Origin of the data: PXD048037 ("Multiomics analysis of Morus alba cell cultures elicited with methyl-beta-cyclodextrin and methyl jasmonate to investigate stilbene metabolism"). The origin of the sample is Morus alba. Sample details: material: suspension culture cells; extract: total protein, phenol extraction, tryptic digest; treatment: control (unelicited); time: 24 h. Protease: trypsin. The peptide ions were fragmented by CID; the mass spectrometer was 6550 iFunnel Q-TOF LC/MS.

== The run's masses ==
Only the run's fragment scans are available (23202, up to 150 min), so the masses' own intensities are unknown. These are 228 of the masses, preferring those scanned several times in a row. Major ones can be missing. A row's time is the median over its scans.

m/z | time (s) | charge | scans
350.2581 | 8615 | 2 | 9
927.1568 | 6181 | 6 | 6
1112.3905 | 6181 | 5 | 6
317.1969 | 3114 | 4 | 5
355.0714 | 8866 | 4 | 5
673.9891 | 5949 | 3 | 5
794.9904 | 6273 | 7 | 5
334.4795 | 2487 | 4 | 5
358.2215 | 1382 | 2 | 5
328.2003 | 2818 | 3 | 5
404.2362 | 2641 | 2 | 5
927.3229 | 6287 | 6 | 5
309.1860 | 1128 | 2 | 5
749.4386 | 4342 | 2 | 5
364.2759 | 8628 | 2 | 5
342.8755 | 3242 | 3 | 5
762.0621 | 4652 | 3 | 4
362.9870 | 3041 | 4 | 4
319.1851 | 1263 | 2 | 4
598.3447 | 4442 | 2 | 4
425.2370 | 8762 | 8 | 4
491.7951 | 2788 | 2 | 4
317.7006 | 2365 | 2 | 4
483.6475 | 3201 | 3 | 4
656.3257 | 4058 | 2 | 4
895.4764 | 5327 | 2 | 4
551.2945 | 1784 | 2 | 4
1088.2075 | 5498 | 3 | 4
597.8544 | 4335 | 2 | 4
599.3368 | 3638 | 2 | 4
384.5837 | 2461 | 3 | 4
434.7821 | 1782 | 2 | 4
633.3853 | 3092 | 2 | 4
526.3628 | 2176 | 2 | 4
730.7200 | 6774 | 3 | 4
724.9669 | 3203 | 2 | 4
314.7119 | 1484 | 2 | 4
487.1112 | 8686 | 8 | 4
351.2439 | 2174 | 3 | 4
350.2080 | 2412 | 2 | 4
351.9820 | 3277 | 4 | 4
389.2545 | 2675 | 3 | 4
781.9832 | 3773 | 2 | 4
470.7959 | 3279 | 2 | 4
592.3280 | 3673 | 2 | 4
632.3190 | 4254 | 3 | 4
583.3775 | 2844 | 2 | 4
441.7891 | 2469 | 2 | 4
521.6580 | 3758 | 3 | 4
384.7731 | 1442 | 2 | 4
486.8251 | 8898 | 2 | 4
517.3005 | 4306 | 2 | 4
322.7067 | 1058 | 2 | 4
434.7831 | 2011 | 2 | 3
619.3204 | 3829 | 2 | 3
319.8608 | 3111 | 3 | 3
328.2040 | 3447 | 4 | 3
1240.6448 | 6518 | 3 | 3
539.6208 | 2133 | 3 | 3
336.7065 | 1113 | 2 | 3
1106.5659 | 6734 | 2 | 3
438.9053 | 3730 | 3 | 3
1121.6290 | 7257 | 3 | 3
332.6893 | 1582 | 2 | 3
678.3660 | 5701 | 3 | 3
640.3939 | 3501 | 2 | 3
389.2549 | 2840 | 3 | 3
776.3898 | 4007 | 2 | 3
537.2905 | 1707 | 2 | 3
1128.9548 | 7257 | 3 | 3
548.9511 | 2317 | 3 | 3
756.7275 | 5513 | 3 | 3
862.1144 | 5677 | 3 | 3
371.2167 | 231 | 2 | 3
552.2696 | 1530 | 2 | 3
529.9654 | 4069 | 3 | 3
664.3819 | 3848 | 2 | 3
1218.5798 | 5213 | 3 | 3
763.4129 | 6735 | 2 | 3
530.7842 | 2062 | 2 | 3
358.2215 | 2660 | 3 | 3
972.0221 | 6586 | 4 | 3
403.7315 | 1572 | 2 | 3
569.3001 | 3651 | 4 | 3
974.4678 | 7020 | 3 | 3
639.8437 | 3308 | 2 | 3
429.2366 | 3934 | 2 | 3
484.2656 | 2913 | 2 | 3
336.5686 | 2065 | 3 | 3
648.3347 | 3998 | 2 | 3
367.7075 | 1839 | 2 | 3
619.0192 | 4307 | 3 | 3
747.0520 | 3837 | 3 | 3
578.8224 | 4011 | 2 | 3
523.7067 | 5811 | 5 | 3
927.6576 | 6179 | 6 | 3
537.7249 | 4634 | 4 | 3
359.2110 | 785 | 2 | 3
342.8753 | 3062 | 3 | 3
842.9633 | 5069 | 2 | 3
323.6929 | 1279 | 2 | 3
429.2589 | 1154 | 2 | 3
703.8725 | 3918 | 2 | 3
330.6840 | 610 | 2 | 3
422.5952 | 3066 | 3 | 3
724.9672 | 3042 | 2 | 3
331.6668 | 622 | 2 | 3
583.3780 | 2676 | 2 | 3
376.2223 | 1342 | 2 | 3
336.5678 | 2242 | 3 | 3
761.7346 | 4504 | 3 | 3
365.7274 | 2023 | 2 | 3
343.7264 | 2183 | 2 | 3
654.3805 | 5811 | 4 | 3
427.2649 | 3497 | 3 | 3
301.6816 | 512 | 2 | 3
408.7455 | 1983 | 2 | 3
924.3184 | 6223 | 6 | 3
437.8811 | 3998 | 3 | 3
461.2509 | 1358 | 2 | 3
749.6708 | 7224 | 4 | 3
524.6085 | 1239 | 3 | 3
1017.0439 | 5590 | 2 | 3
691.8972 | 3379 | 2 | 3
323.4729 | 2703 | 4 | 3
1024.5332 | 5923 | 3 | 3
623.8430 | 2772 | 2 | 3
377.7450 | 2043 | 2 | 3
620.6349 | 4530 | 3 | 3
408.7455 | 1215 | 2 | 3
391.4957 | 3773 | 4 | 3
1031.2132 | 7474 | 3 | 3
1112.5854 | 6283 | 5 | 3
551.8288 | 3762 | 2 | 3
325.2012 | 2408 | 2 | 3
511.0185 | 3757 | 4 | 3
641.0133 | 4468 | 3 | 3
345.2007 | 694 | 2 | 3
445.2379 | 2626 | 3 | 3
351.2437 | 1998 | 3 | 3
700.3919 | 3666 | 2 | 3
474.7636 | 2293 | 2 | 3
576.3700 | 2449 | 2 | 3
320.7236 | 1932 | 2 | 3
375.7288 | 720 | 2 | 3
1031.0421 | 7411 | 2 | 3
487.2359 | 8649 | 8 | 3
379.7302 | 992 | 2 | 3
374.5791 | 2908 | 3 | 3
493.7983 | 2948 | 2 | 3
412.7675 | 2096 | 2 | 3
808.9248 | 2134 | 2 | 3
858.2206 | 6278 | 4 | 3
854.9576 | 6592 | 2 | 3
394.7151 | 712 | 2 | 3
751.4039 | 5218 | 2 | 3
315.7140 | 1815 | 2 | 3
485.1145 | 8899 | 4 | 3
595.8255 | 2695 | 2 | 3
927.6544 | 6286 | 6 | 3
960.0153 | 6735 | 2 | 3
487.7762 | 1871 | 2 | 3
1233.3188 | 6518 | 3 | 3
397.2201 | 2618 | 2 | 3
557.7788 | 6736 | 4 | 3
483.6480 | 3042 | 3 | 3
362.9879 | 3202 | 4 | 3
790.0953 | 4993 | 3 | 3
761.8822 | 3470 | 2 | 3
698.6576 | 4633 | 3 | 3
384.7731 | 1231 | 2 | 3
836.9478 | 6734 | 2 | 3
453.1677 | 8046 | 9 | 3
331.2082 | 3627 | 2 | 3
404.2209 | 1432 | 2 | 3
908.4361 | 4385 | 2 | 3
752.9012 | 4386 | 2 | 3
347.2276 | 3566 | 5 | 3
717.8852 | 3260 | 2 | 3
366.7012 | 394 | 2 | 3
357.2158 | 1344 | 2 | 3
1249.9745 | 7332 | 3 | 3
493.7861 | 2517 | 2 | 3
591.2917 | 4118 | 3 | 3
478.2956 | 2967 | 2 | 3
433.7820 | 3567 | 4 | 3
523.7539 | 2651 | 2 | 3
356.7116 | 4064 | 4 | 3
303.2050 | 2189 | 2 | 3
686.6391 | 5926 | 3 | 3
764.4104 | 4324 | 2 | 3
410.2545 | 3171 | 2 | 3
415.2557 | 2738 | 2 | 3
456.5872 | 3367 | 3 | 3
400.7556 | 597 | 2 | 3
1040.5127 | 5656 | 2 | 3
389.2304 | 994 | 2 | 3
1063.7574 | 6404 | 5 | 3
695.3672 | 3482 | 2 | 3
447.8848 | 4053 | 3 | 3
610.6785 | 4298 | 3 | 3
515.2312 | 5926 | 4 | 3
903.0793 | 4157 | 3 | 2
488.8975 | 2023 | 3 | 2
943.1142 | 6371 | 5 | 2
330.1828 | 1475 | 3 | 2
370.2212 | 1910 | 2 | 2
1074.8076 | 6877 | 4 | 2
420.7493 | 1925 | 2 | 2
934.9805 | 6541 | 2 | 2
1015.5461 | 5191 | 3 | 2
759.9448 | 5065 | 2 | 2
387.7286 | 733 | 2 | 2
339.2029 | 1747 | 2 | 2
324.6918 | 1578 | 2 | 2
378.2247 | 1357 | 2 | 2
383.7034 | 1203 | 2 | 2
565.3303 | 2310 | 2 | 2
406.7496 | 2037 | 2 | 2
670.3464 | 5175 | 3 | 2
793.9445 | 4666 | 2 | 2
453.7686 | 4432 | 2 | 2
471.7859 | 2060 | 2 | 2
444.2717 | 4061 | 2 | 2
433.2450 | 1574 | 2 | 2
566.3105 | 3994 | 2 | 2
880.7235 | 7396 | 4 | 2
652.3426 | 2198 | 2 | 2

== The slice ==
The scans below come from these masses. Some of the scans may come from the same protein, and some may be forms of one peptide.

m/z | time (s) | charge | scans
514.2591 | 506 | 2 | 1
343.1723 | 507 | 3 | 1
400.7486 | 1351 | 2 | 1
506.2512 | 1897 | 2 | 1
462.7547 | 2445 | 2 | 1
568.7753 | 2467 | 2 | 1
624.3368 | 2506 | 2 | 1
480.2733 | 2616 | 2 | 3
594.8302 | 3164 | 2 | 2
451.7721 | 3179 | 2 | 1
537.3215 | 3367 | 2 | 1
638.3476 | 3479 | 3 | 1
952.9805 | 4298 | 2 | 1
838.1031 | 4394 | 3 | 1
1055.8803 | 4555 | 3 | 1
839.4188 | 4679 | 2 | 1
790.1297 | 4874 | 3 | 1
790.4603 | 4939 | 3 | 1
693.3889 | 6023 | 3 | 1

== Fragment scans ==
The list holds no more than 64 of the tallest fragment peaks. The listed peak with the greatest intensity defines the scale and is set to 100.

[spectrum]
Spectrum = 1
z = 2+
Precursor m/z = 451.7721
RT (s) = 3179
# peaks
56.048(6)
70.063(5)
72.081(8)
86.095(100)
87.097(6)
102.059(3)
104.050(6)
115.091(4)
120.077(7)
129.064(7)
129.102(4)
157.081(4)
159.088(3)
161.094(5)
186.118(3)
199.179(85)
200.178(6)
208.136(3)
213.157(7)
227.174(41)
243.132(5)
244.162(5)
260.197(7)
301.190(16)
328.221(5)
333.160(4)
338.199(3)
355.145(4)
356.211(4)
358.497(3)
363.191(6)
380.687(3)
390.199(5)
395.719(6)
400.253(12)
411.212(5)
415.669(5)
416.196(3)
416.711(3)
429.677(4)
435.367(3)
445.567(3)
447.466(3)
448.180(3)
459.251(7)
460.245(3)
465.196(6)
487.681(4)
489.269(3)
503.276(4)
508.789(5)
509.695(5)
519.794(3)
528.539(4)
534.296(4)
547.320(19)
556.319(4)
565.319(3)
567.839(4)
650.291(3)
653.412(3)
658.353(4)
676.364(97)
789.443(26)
Peptide: LLEFVGPK
How sure: high, 99%
Protein: Apoptosis-inducing factor-A-like protein (L484_012596, W9QTD4, Morus notabilis)
Labelled peaks:
244.162,y2
301.190,y3
400.253,y4
547.320,y5
676.364,y6
789.443,y7
227.174,b2
356.211,b3
503.276,b4
129.102,y1-H2O
658.353,y6-H2O
338.199,b3-H2O
199.179,a2
328.221,a3
243.132,int. LE
390.199,int. LEF
489.269,int. LEFV
70.063,immonium P
72.081,immonium V
86.095,immonium L/I
87.097,immonium L/I 13C

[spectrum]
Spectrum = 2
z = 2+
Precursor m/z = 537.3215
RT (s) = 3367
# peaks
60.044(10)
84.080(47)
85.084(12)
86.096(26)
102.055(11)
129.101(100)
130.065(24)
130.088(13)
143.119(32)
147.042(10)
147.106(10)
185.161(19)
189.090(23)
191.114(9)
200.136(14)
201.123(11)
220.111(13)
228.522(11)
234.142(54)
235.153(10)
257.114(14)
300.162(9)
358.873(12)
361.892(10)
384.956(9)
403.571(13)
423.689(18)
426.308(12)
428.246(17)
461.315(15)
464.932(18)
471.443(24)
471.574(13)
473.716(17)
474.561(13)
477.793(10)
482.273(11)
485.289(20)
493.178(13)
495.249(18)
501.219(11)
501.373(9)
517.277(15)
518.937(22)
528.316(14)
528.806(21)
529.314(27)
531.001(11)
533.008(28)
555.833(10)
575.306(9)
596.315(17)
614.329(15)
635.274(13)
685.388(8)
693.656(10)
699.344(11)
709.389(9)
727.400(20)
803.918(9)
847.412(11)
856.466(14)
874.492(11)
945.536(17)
Peptide: KALN[Deamidated]WLISK
How sure: high, 98%
Protein: Apoptosis-inducing factor-A-like protein (L484_012596, W9QTD4, Morus notabilis)
Labelled peaks:
234.142,y2
874.492,y7
945.536,y8
200.136,b2
428.246,b4
614.329,b5
727.400,b6
129.101,y1-H2O
130.088,y1-NH3
596.315,b5-H2O
709.389,b6-H2O
528.316,p-H2O++
528.806,p-NH3++
60.044,immonium S
84.080,immonium K-NH3
86.096,immonium L/I

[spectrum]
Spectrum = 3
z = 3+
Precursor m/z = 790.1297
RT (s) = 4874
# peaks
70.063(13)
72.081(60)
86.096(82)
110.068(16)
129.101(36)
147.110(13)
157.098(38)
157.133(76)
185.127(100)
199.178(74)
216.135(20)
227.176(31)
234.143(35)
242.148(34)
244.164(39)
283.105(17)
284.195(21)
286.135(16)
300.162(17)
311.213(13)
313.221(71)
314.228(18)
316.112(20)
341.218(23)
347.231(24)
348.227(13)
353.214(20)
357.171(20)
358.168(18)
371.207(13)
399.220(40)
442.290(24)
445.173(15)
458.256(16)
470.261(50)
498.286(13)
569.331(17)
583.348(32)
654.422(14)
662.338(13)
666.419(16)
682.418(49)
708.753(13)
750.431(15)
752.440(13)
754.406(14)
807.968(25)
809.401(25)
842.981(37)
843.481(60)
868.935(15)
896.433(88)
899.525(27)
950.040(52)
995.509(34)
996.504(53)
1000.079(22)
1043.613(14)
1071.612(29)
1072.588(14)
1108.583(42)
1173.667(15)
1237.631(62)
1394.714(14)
Peptide: LLGSVTIANGGVLPNIHQNLLPK
How sure: fairly high, 90%
Protein: Histone H2A (L484_020428, W9SLS4, Morus notabilis)
Labelled peaks:
147.110,y1
244.164,y2
1173.667,y10
750.431,y14++
842.981,y16++
899.525,y17++
1071.612,y21++
227.176,b2
284.195,b3
950.040,b19++
129.101,y1-H2O
353.214,b4-H2O
666.419,b7-H2O
199.178,a2
70.063,immonium P
72.081,immonium V
86.096,immonium L/I
843.481,y16++ 13C
Probably mixed in: AIGVELVSFDEALSK (2+), giving b2 185.127, y2 234.143, b3 242.148, b4 341.218, y3 347.231, b5 470.261, b6 583.348, y6 662.338, y7 809.401, y8 896.433, y9 995.509, y10 1108.583, y11 1237.631

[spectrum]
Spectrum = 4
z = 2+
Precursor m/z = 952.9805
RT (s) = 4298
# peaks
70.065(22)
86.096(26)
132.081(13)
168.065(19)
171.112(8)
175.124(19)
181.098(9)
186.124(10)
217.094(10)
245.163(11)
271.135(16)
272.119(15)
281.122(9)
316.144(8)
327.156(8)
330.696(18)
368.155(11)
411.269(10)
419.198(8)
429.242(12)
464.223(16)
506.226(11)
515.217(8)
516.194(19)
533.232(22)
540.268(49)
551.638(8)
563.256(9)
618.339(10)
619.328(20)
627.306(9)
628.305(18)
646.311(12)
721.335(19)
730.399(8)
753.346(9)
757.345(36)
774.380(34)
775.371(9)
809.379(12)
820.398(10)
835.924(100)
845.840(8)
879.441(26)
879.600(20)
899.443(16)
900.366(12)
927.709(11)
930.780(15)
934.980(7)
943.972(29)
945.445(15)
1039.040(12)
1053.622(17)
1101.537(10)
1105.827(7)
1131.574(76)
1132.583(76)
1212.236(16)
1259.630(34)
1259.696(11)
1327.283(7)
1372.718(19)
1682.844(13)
Peptide: FSPSNLQPTIVSASWDR
How sure: high, 99%
Protein: RACK1-like protein (A0A192GQJ1, Morus notabilis)
Labelled peaks:
563.256,y4
721.335,y6
820.398,y7
1131.574,y10
1259.630,y11
1372.718,y12
835.924,y15++
879.441,y16++
419.198,b4
533.232,b5
646.311,b6
774.380,b7
217.094,b2-H2O
515.217,b5-H2O
628.305,b6-H2O
757.345,b7-NH3
943.972,p-H2O++
70.065,immonium P
86.096,immonium L/I
1132.583,y10 13C

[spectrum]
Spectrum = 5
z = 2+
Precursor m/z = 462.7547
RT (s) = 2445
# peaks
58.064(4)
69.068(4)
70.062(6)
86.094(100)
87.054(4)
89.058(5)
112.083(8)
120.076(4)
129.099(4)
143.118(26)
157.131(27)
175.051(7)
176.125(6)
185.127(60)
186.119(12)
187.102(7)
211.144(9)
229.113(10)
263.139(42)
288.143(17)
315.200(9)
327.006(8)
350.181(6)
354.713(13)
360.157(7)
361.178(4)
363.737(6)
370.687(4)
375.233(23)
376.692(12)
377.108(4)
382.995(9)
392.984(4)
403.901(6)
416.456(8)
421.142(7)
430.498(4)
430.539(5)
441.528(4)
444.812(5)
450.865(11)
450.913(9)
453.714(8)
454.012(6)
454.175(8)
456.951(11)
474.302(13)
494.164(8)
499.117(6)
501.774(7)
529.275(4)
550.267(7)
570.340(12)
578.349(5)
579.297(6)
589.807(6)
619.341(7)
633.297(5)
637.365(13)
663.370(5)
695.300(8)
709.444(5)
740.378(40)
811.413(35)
Peptide: IACYVTVR
How sure: high, 98%
Protein: 60S ribosomal protein L11-2 (L484_021351, W9RSX6, Morus notabilis)
Labelled peaks:
375.233,y3
474.302,y4
637.365,y5
740.378,y6
370.687,y6++
811.413,y7
185.127,b2
288.143,b3
550.267,b5
633.297,b6-H2O
157.131,a2
175.051,int. AC
263.139,int. YV
86.094,immonium L/I

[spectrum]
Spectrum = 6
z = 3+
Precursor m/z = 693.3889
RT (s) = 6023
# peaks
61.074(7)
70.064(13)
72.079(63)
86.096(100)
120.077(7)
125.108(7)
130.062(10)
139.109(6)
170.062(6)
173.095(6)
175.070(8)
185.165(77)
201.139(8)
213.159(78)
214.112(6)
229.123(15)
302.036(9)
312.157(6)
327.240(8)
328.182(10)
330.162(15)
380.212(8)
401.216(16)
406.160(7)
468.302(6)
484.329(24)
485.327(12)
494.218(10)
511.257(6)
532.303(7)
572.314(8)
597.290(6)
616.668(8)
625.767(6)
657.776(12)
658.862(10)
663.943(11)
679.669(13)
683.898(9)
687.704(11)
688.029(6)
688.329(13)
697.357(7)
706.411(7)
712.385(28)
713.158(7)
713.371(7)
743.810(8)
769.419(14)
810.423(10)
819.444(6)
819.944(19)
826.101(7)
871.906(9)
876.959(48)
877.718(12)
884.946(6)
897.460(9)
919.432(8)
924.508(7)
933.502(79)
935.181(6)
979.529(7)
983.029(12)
Peptide: LVLDTLASILHSESDPLVR
How sure: fairly high, 90%
Protein: TBCC domain-containing protein 1 (L484_028048, W9SIC9, Morus notabilis)
Labelled peaks:
484.329,y4
712.385,y13++
819.444,y15++
876.959,y16++
933.502,y17++
983.029,y18++
213.159,b2
511.257,y9-H2O++
924.508,y17-H2O++
185.165,a2
687.704,p-NH3+++
70.064,immonium P
72.079,immonium V
86.096,immonium L/I

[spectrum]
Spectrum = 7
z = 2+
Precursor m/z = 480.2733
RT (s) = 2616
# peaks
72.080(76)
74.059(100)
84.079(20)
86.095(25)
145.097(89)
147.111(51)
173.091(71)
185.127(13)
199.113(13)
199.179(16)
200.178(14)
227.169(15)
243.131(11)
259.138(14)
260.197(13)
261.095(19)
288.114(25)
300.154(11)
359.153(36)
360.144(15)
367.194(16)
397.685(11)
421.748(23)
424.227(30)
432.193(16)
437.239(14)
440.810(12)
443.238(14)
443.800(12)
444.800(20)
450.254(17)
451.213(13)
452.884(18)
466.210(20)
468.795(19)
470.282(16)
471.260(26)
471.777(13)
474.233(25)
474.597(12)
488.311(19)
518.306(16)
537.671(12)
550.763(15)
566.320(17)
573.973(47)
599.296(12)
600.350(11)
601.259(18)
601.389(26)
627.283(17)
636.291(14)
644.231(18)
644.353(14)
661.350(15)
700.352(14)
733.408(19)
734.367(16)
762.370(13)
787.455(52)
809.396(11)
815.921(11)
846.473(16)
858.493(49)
Peptide: no peptide assigned

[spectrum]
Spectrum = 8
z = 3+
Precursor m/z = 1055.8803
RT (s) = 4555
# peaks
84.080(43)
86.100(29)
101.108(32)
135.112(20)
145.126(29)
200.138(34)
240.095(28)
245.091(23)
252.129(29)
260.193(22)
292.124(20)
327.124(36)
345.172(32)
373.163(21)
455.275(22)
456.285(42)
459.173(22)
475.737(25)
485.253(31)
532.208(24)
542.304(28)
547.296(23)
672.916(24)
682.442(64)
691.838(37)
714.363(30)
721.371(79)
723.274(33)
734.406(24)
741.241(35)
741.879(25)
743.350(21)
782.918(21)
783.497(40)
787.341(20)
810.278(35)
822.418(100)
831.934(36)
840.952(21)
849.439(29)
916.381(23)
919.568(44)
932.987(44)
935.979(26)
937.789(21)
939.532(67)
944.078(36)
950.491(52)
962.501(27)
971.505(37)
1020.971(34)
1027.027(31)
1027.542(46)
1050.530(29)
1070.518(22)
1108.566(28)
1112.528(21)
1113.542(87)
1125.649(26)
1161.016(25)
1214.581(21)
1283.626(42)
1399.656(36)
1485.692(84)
Peptide: KVEVLLEQSVNLDNVSDGIYQTSSGETIK
How sure: fairly high, 90%
Protein: Apoptosis-inducing factor-A-like protein (L484_012596, W9QTD4, Morus notabilis)
Labelled peaks:
260.193,y2
547.296,y5
721.371,y7
822.418,y8
950.491,y9
475.737,y9++
1113.542,y10
1283.626,y12
1485.692,y14
743.350,y14++
1020.971,y19++
1070.518,y20++
456.285,b4
682.442,b6
939.532,b8
1125.649,b10
734.406,b13++
840.952,b15++
1027.027,b19++
1108.566,b20++
782.918,b14-NH3++
831.934,b15-H2O++
932.987,b17-H2O++
1214.581,b22-NH3++
101.108,a1
84.080,immonium K-NH3

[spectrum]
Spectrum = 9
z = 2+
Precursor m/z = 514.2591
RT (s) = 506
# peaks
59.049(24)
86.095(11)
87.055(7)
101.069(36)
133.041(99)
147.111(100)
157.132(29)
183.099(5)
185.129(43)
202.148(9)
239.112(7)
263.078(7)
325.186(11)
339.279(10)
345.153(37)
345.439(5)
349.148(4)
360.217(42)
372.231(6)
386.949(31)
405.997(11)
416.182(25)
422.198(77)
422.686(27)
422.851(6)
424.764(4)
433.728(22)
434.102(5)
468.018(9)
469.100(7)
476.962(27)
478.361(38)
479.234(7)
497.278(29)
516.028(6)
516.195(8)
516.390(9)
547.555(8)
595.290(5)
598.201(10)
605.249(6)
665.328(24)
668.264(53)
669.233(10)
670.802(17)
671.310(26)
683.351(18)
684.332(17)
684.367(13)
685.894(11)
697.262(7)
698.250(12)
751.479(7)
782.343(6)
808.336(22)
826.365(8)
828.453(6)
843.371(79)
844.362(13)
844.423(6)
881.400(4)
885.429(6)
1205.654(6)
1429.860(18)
Peptide: ALC[Carbamidomethyl]ADHNVK
How sure: medium, 65%
Protein: 40S ribosomal protein S12 (L484_003301, W9RC98, Morus notabilis), if the peptide is right
Labelled peaks:
147.111,y1
497.278,y4
683.351,y6
843.371,y7
422.198,y7++
185.129,b2
345.153,b3
881.400,b8
595.290,y5-NH3
665.328,y6-H2O
826.365,y7-NH3
157.132,a2
86.095,immonium L/I
87.055,immonium N

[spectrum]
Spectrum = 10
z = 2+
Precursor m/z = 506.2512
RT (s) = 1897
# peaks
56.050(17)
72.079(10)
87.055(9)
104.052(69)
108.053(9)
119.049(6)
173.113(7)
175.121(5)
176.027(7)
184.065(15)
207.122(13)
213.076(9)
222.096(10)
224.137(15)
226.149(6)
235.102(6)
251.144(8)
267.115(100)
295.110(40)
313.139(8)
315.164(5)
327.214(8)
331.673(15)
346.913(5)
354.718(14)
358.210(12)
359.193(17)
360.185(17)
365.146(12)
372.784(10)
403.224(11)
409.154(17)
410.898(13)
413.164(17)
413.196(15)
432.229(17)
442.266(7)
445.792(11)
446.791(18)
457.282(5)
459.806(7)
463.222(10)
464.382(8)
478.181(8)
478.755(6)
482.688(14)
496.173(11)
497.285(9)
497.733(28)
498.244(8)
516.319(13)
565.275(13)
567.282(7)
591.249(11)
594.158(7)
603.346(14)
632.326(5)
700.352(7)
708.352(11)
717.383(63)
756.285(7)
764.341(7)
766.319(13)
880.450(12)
Peptide: MYNSLVER
How sure: high, 99%
Protein: Mitochondrial import inner membrane translocase subunit (L484_025233, W9S284, Morus notabilis)
Labelled peaks:
175.121,y1
403.224,y3
516.319,y4
603.346,y5
717.383,y6
359.193,y6++
880.450,y7
295.110,b2
409.154,b3
708.352,b6
700.352,y6-NH3
478.181,b4-H2O
591.249,b5-H2O
267.115,a2
497.733,p-NH3++
315.164,int. NSL
365.146,int. YNS
72.079,immonium V
87.055,immonium N
104.052,immonium M

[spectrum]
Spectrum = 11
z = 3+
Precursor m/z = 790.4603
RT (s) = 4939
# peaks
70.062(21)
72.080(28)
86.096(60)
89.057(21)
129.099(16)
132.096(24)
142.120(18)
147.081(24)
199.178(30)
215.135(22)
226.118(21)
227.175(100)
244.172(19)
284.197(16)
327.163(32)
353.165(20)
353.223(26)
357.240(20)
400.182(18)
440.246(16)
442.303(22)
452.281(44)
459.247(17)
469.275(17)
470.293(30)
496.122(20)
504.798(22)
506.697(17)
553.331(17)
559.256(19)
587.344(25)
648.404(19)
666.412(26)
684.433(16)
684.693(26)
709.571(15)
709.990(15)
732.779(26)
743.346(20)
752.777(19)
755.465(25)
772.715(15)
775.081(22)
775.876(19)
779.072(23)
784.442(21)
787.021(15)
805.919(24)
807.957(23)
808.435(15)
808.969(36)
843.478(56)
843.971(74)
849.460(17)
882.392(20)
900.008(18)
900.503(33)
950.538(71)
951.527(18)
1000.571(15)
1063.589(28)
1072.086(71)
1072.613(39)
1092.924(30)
Compared with scan 3, this peptide measures about 0.99 Da heavier. Shared peaks include scan 3's b2 and b3. Moved by the same mass, divided by the ion's charge: scan 3's y16++ to 843.478, y17++ to 900.008, y21++ to 1072.086.
Peptide: LLGSVTIAN[Deamidated]GGVLPNIHQNLLPK
How sure: medium, 65%
Protein: Histone H2A (L484_020428, W9SLS4, Morus notabilis), if the peptide is right
Labelled peaks:
587.344,y10++
807.957,y15++
843.478,y16++
900.008,y17++
950.538,y18++
1072.086,y21++
227.175,b2
284.197,b3
470.293,b5
684.433,b7
755.465,b8
1063.589,b21++
353.223,b4-H2O
452.281,b5-H2O
553.331,b6-H2O
666.412,b7-H2O
199.178,a2
442.303,a5
784.442,p-H2O+++
469.275,int. QNLL
72.080,immonium V
86.096,immonium L/I
900.503,y17++ 13C

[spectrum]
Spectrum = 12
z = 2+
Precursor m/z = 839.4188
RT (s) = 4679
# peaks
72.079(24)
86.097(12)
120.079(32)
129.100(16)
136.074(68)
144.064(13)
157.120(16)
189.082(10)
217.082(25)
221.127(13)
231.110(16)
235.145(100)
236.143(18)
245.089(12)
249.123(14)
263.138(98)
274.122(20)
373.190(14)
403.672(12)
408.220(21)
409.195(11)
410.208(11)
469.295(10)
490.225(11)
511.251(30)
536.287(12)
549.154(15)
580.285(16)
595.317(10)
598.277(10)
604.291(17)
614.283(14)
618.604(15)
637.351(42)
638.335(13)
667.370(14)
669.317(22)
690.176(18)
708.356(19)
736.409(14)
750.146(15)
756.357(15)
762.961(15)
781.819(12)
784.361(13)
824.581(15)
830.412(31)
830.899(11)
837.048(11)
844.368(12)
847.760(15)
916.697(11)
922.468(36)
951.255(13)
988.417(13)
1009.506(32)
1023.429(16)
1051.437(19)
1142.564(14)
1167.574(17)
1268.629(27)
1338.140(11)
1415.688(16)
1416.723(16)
Peptide: YVFTSASWVTGAFNK
How sure: high, 99%
Protein: Protein vip1 (L484_017758, W9RDT5, Morus notabilis)
Labelled peaks:
408.220,y3
536.287,y5
736.409,y7
922.468,y8
1009.506,y9
1167.574,y11
1268.629,y12
1415.688,y13
708.356,y13++
263.138,b2
410.208,b3
511.251,b4
598.277,b5
669.317,b6
756.357,b7
1142.564,b10
129.100,y1-H2O
580.285,b5-H2O
235.145,a2
830.412,p-H2O++
830.899,p-NH3++
221.127,int. FT-CO
231.110,int. FT-H2O
249.123,int. FT
72.079,immonium V
120.079,immonium F
136.074,immonium Y

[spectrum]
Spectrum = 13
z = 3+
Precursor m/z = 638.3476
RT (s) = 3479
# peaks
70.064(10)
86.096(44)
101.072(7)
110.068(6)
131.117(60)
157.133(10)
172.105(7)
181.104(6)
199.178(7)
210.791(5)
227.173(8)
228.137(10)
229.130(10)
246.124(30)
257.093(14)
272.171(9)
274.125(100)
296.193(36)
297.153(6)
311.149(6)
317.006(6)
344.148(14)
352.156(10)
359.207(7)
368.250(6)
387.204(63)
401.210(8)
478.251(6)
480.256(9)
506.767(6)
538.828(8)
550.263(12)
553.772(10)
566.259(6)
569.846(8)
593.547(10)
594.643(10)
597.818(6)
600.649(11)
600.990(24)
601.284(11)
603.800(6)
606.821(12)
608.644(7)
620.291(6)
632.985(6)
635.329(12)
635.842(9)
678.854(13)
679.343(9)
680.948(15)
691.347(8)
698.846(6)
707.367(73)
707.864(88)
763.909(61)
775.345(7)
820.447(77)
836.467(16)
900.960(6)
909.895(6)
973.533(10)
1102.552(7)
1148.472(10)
Peptide: LC[Carbamidomethyl]IIGSGPAAHTAAIYAAR
How sure: fairly high, 90%
Protein: Thioredoxin reductase 2 (L484_007054, W9RKP0, Morus notabilis)
Labelled peaks:
480.256,y4
836.467,y8
973.533,y9
606.821,y12++
635.329,y13++
678.854,y14++
707.367,y15++
763.909,y16++
820.447,y17++
600.649,y18+++
274.125,b2
387.204,b3
229.130,y2-NH3
478.251,y9-H2O++
597.818,y12-H2O++
698.846,y15-NH3++
246.124,a2
359.207,a3
297.153,int. GPAA
70.064,immonium P
86.096,immonium L/I
707.864,y15++ 13C

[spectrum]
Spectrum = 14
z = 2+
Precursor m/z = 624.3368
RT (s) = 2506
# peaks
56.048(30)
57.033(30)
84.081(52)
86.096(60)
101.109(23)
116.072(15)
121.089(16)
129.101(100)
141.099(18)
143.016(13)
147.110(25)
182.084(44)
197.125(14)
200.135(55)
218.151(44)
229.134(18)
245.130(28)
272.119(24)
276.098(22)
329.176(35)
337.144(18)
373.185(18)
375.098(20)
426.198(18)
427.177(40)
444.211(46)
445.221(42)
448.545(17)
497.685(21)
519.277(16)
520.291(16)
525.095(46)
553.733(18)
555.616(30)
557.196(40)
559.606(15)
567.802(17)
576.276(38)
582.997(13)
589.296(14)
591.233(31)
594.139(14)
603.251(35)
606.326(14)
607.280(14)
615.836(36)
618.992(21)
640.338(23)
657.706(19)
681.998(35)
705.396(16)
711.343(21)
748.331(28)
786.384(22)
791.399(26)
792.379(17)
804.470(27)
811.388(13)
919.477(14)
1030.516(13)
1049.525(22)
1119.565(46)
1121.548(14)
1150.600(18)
Peptide: KAEDVVSGMLAK
How sure: high, 99%
Protein: Protein vip1 (L484_017758, W9RDT5, Morus notabilis)
Labelled peaks:
147.110,y1
218.151,y2
606.326,y6
705.396,y7
804.470,y8
919.477,y9
1119.565,y11
200.135,b2
329.176,b3
444.211,b4
786.384,b8
1030.516,b10
129.101,y1-H2O
589.296,y6-NH3
426.198,b4-H2O
427.177,b4-NH3
101.109,a1
615.836,p-NH3++
276.098,int. SGM
84.081,immonium K-NH3
86.096,immonium L/I

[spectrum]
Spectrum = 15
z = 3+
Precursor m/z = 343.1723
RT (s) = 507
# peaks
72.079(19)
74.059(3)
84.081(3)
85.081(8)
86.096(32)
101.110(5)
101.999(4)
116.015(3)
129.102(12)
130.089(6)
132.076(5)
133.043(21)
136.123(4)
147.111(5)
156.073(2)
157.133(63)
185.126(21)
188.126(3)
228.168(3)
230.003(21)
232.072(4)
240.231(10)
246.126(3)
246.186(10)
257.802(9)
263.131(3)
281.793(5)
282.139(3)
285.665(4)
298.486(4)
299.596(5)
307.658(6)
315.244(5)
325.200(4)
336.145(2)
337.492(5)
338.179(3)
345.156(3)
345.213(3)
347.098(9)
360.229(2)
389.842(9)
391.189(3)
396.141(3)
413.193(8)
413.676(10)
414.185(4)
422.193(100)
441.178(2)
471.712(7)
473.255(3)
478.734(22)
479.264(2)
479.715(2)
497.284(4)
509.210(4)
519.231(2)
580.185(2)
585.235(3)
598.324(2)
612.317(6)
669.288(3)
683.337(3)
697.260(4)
Peptide: ALC[Carbamidomethyl]ADHNVK
How sure: high, 99%
Protein: 40S ribosomal protein S12 (L484_003301, W9RC98, Morus notabilis)
Labelled peaks:
147.111,y1
74.059,y1++
360.229,y3
497.284,y4
612.317,y5
683.337,y6
422.193,y7++
478.734,y8++
185.126,b2
345.156,b3
129.102,y1-H2O
228.168,y2-H2O
413.193,y7-H2O++
413.676,y7-NH3++
157.133,a2
337.492,p-NH3+++
232.072,int. C[Carbamidomethyl]A
347.098,int. C[Carbamidomethyl]AD
72.079,immonium V
84.081,immonium K-NH3
86.096,immonium L/I
133.043,immonium C(cam)

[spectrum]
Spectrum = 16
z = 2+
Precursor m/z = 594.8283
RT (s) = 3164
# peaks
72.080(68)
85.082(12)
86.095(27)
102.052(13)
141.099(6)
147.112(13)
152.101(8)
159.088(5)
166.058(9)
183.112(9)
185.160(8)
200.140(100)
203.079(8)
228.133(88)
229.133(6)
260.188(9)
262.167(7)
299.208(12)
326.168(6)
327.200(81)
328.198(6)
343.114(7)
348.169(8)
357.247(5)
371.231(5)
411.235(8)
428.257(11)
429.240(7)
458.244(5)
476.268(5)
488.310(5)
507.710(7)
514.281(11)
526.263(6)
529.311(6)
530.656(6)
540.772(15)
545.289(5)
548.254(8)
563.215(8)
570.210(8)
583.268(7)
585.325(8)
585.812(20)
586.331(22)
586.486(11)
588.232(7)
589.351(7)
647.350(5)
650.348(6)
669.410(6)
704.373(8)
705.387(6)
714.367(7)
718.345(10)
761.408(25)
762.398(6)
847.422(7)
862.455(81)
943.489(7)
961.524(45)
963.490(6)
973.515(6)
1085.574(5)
Peptide: NLVTGDISELK
How sure: high, 99%
Protein: Thioredoxin reductase 2 (L484_007054, W9RKP0, Morus notabilis)
Labelled peaks:
147.112,y1
476.268,y4
589.351,y5
704.373,y6
761.408,y7
862.455,y8
961.524,y9
228.133,b2
327.200,b3
428.257,b4
371.231,y3-H2O
943.489,y9-H2O
583.268,b6-NH3
200.140,a2
299.208,a3
585.812,p-H2O++
72.080,immonium V
86.095,immonium L/I

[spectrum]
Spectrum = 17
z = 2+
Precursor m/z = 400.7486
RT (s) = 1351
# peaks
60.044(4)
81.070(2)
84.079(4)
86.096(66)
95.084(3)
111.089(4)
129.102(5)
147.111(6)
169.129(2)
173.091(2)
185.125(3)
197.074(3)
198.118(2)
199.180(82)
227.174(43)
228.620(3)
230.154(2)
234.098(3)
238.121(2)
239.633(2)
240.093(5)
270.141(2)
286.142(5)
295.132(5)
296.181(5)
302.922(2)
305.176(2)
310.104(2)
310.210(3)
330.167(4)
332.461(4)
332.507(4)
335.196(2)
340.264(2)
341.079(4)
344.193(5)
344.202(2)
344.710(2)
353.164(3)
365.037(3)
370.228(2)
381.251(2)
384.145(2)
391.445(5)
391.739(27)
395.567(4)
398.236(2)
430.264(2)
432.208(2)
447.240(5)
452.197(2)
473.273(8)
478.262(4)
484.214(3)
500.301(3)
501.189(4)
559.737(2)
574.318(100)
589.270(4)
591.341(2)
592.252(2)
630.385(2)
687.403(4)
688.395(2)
Peptide: LITAPSAK
How sure: low, 40%
Protein: 40S ribosomal protein S12 (L484_003301, W9RC98, Morus notabilis), if the peptide is right
Labelled peaks:
147.111,y1
305.176,y3
473.273,y5
574.318,y6
687.403,y7
344.202,y7++
227.174,b2
129.102,y1-H2O
335.196,y7-H2O++
310.210,b3-H2O
381.251,b4-H2O
199.180,a2
391.739,p-H2O++
173.091,int. TA
270.141,int. TAP
60.044,immonium S
86.096,immonium L/I

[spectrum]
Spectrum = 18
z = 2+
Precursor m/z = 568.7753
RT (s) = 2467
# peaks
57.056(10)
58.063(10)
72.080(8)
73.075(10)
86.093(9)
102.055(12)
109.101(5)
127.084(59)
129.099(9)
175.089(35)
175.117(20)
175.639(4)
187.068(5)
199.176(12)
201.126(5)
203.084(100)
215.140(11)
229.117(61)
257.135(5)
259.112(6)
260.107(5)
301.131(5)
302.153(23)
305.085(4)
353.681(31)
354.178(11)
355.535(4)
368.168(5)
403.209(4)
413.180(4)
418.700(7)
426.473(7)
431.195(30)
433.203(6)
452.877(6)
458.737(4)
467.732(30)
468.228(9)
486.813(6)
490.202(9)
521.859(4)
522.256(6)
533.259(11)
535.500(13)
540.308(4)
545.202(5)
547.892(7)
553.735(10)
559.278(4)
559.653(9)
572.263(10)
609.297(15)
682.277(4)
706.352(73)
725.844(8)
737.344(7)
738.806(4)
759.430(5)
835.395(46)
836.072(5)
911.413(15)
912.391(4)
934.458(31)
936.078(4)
Peptide: AMVEPSFAER
How sure: high, 99%
Protein: a variant or close relative of Apoptosis-inducing factor-A-like protein (L484_012596, W9QTD4, Morus notabilis)
Labelled peaks:
175.117,y1
609.297,y5
706.352,y6
353.681,y6++
835.395,y7
934.458,y8
467.732,y8++
533.259,y9++
203.084,b2
302.153,b3
431.195,b4
458.737,y8-H2O++
413.180,b4-H2O
175.089,a2
229.117,int. VE
72.080,immonium V
102.055,immonium E

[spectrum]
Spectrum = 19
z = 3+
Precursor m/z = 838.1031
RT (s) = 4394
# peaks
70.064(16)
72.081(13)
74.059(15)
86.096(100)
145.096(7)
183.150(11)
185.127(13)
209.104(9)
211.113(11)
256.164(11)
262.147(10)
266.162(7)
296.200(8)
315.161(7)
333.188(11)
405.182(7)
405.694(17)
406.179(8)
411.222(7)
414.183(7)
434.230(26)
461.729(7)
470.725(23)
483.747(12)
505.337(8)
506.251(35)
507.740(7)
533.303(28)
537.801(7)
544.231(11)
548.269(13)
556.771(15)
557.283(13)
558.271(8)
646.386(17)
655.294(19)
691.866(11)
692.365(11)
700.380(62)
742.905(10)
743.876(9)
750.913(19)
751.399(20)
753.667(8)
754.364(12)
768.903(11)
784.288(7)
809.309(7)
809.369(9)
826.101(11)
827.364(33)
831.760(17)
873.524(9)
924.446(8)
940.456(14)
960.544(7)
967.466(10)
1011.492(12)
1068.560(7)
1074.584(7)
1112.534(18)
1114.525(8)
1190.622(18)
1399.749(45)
Peptide: AHTDMVTAIATPIDNSDIIVTASR
How sure: fairly high, 90%
Protein: a variant or close relative of RACK1-like protein (A0A192GQJ1, Morus notabilis)
Labelled peaks:
262.147,y2
333.188,y3
434.230,y4
533.303,y5
646.386,y6
1190.622,y11
751.399,y14++
209.104,b2
655.294,b6
827.364,b8
414.183,b8++
940.456,b9
470.725,b9++
1011.492,b10
506.251,b10++
1112.534,b11
556.771,b11++
691.866,y13-H2O++
692.365,y13-NH3++
809.369,b8-H2O
405.182,b8-H2O++
461.729,b9-H2O++
185.127,int. AI
256.164,int. AIA
70.064,immonium P
72.081,immonium V
74.059,immonium T
86.096,immonium L/I

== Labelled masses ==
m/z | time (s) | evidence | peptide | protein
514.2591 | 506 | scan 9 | ALC[Carbamidomethyl]ADHNVK (uncertain) | 40S ribosomal protein S12 (W9RC98), if the peptide is right
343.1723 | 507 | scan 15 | ALC[Carbamidomethyl]ADHNVK | 40S ribosomal protein S12 (W9RC98)
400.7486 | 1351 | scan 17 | LITAPSAK (only a guess) | 40S ribosomal protein S12 (W9RC98), if the peptide is right
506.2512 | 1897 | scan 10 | MYNSLVER | Mitochondrial import inner membrane translocase subunit (W9S284)
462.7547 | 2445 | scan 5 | IACYVTVR | 60S ribosomal protein L11-2 (W9RSX6)
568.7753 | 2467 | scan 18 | AMVEPSFAER | a variant or close relative of Apoptosis-inducing factor-A-like protein (W9QTD4)
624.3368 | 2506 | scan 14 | KAEDVVSGMLAK | Protein vip1 (W9RDT5)
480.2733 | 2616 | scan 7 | unknown | -
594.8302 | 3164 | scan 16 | NLVTGDISELK | Thioredoxin reductase 2 (W9RKP0)
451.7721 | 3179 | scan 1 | LLEFVGPK | Apoptosis-inducing factor-A-like protein (W9QTD4)
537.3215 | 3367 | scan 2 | KALN[Deamidated]WLISK | Apoptosis-inducing factor-A-like protein (W9QTD4)
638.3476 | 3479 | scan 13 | LC[Carbamidomethyl]IIGSGPAAHTAAIYAAR | Thioredoxin reductase 2 (W9RKP0)
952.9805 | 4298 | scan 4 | FSPSNLQPTIVSASWDR | RACK1-like protein (A0A192GQJ1)
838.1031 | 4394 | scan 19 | AHTDMVTAIATPIDNSDIIVTASR | a variant or close relative of RACK1-like protein (A0A192GQJ1)
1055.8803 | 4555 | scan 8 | KVEVLLEQSVNLDNVSDGIYQTSSGETIK | Apoptosis-inducing factor-A-like protein (W9QTD4)
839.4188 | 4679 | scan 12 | YVFTSASWVTGAFNK | Protein vip1 (W9RDT5)
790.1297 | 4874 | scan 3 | LLGSVTIANGGVLPNIHQNLLPK | Histone H2A (W9SLS4)
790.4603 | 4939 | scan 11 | LLGSVTIAN[Deamidated]GGVLPNIHQNLLPK (uncertain) | Histone H2A (W9SLS4), if the peptide is right
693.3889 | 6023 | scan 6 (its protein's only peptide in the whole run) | LVLDTLASILHSESDPLVR | TBCC domain-containing protein 1 (W9SIC9) (rests on one peptide)

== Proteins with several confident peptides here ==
- Scans 1, 2, 8 and 18: 4 peptides of Apoptosis-inducing factor-A-like protein (L484_012596, W9QTD4, Morus notabilis) or of its close relatives.
- Scans 4 and 19: 2 peptides of RACK1-like protein (A0A192GQJ1, Morus notabilis) or of its close relatives.
- Scans 12 and 14: 2 peptides of Protein vip1 (L484_017758, W9RDT5, Morus notabilis). These scans cover residues 115-126 and 215-229 of its 291 residues.
- Scans 13 and 16: 2 peptides of Thioredoxin reductase 2 (L484_007054, W9RKP0, Morus notabilis). These scans cover residues 58-76 and 276-286 of its 372 residues.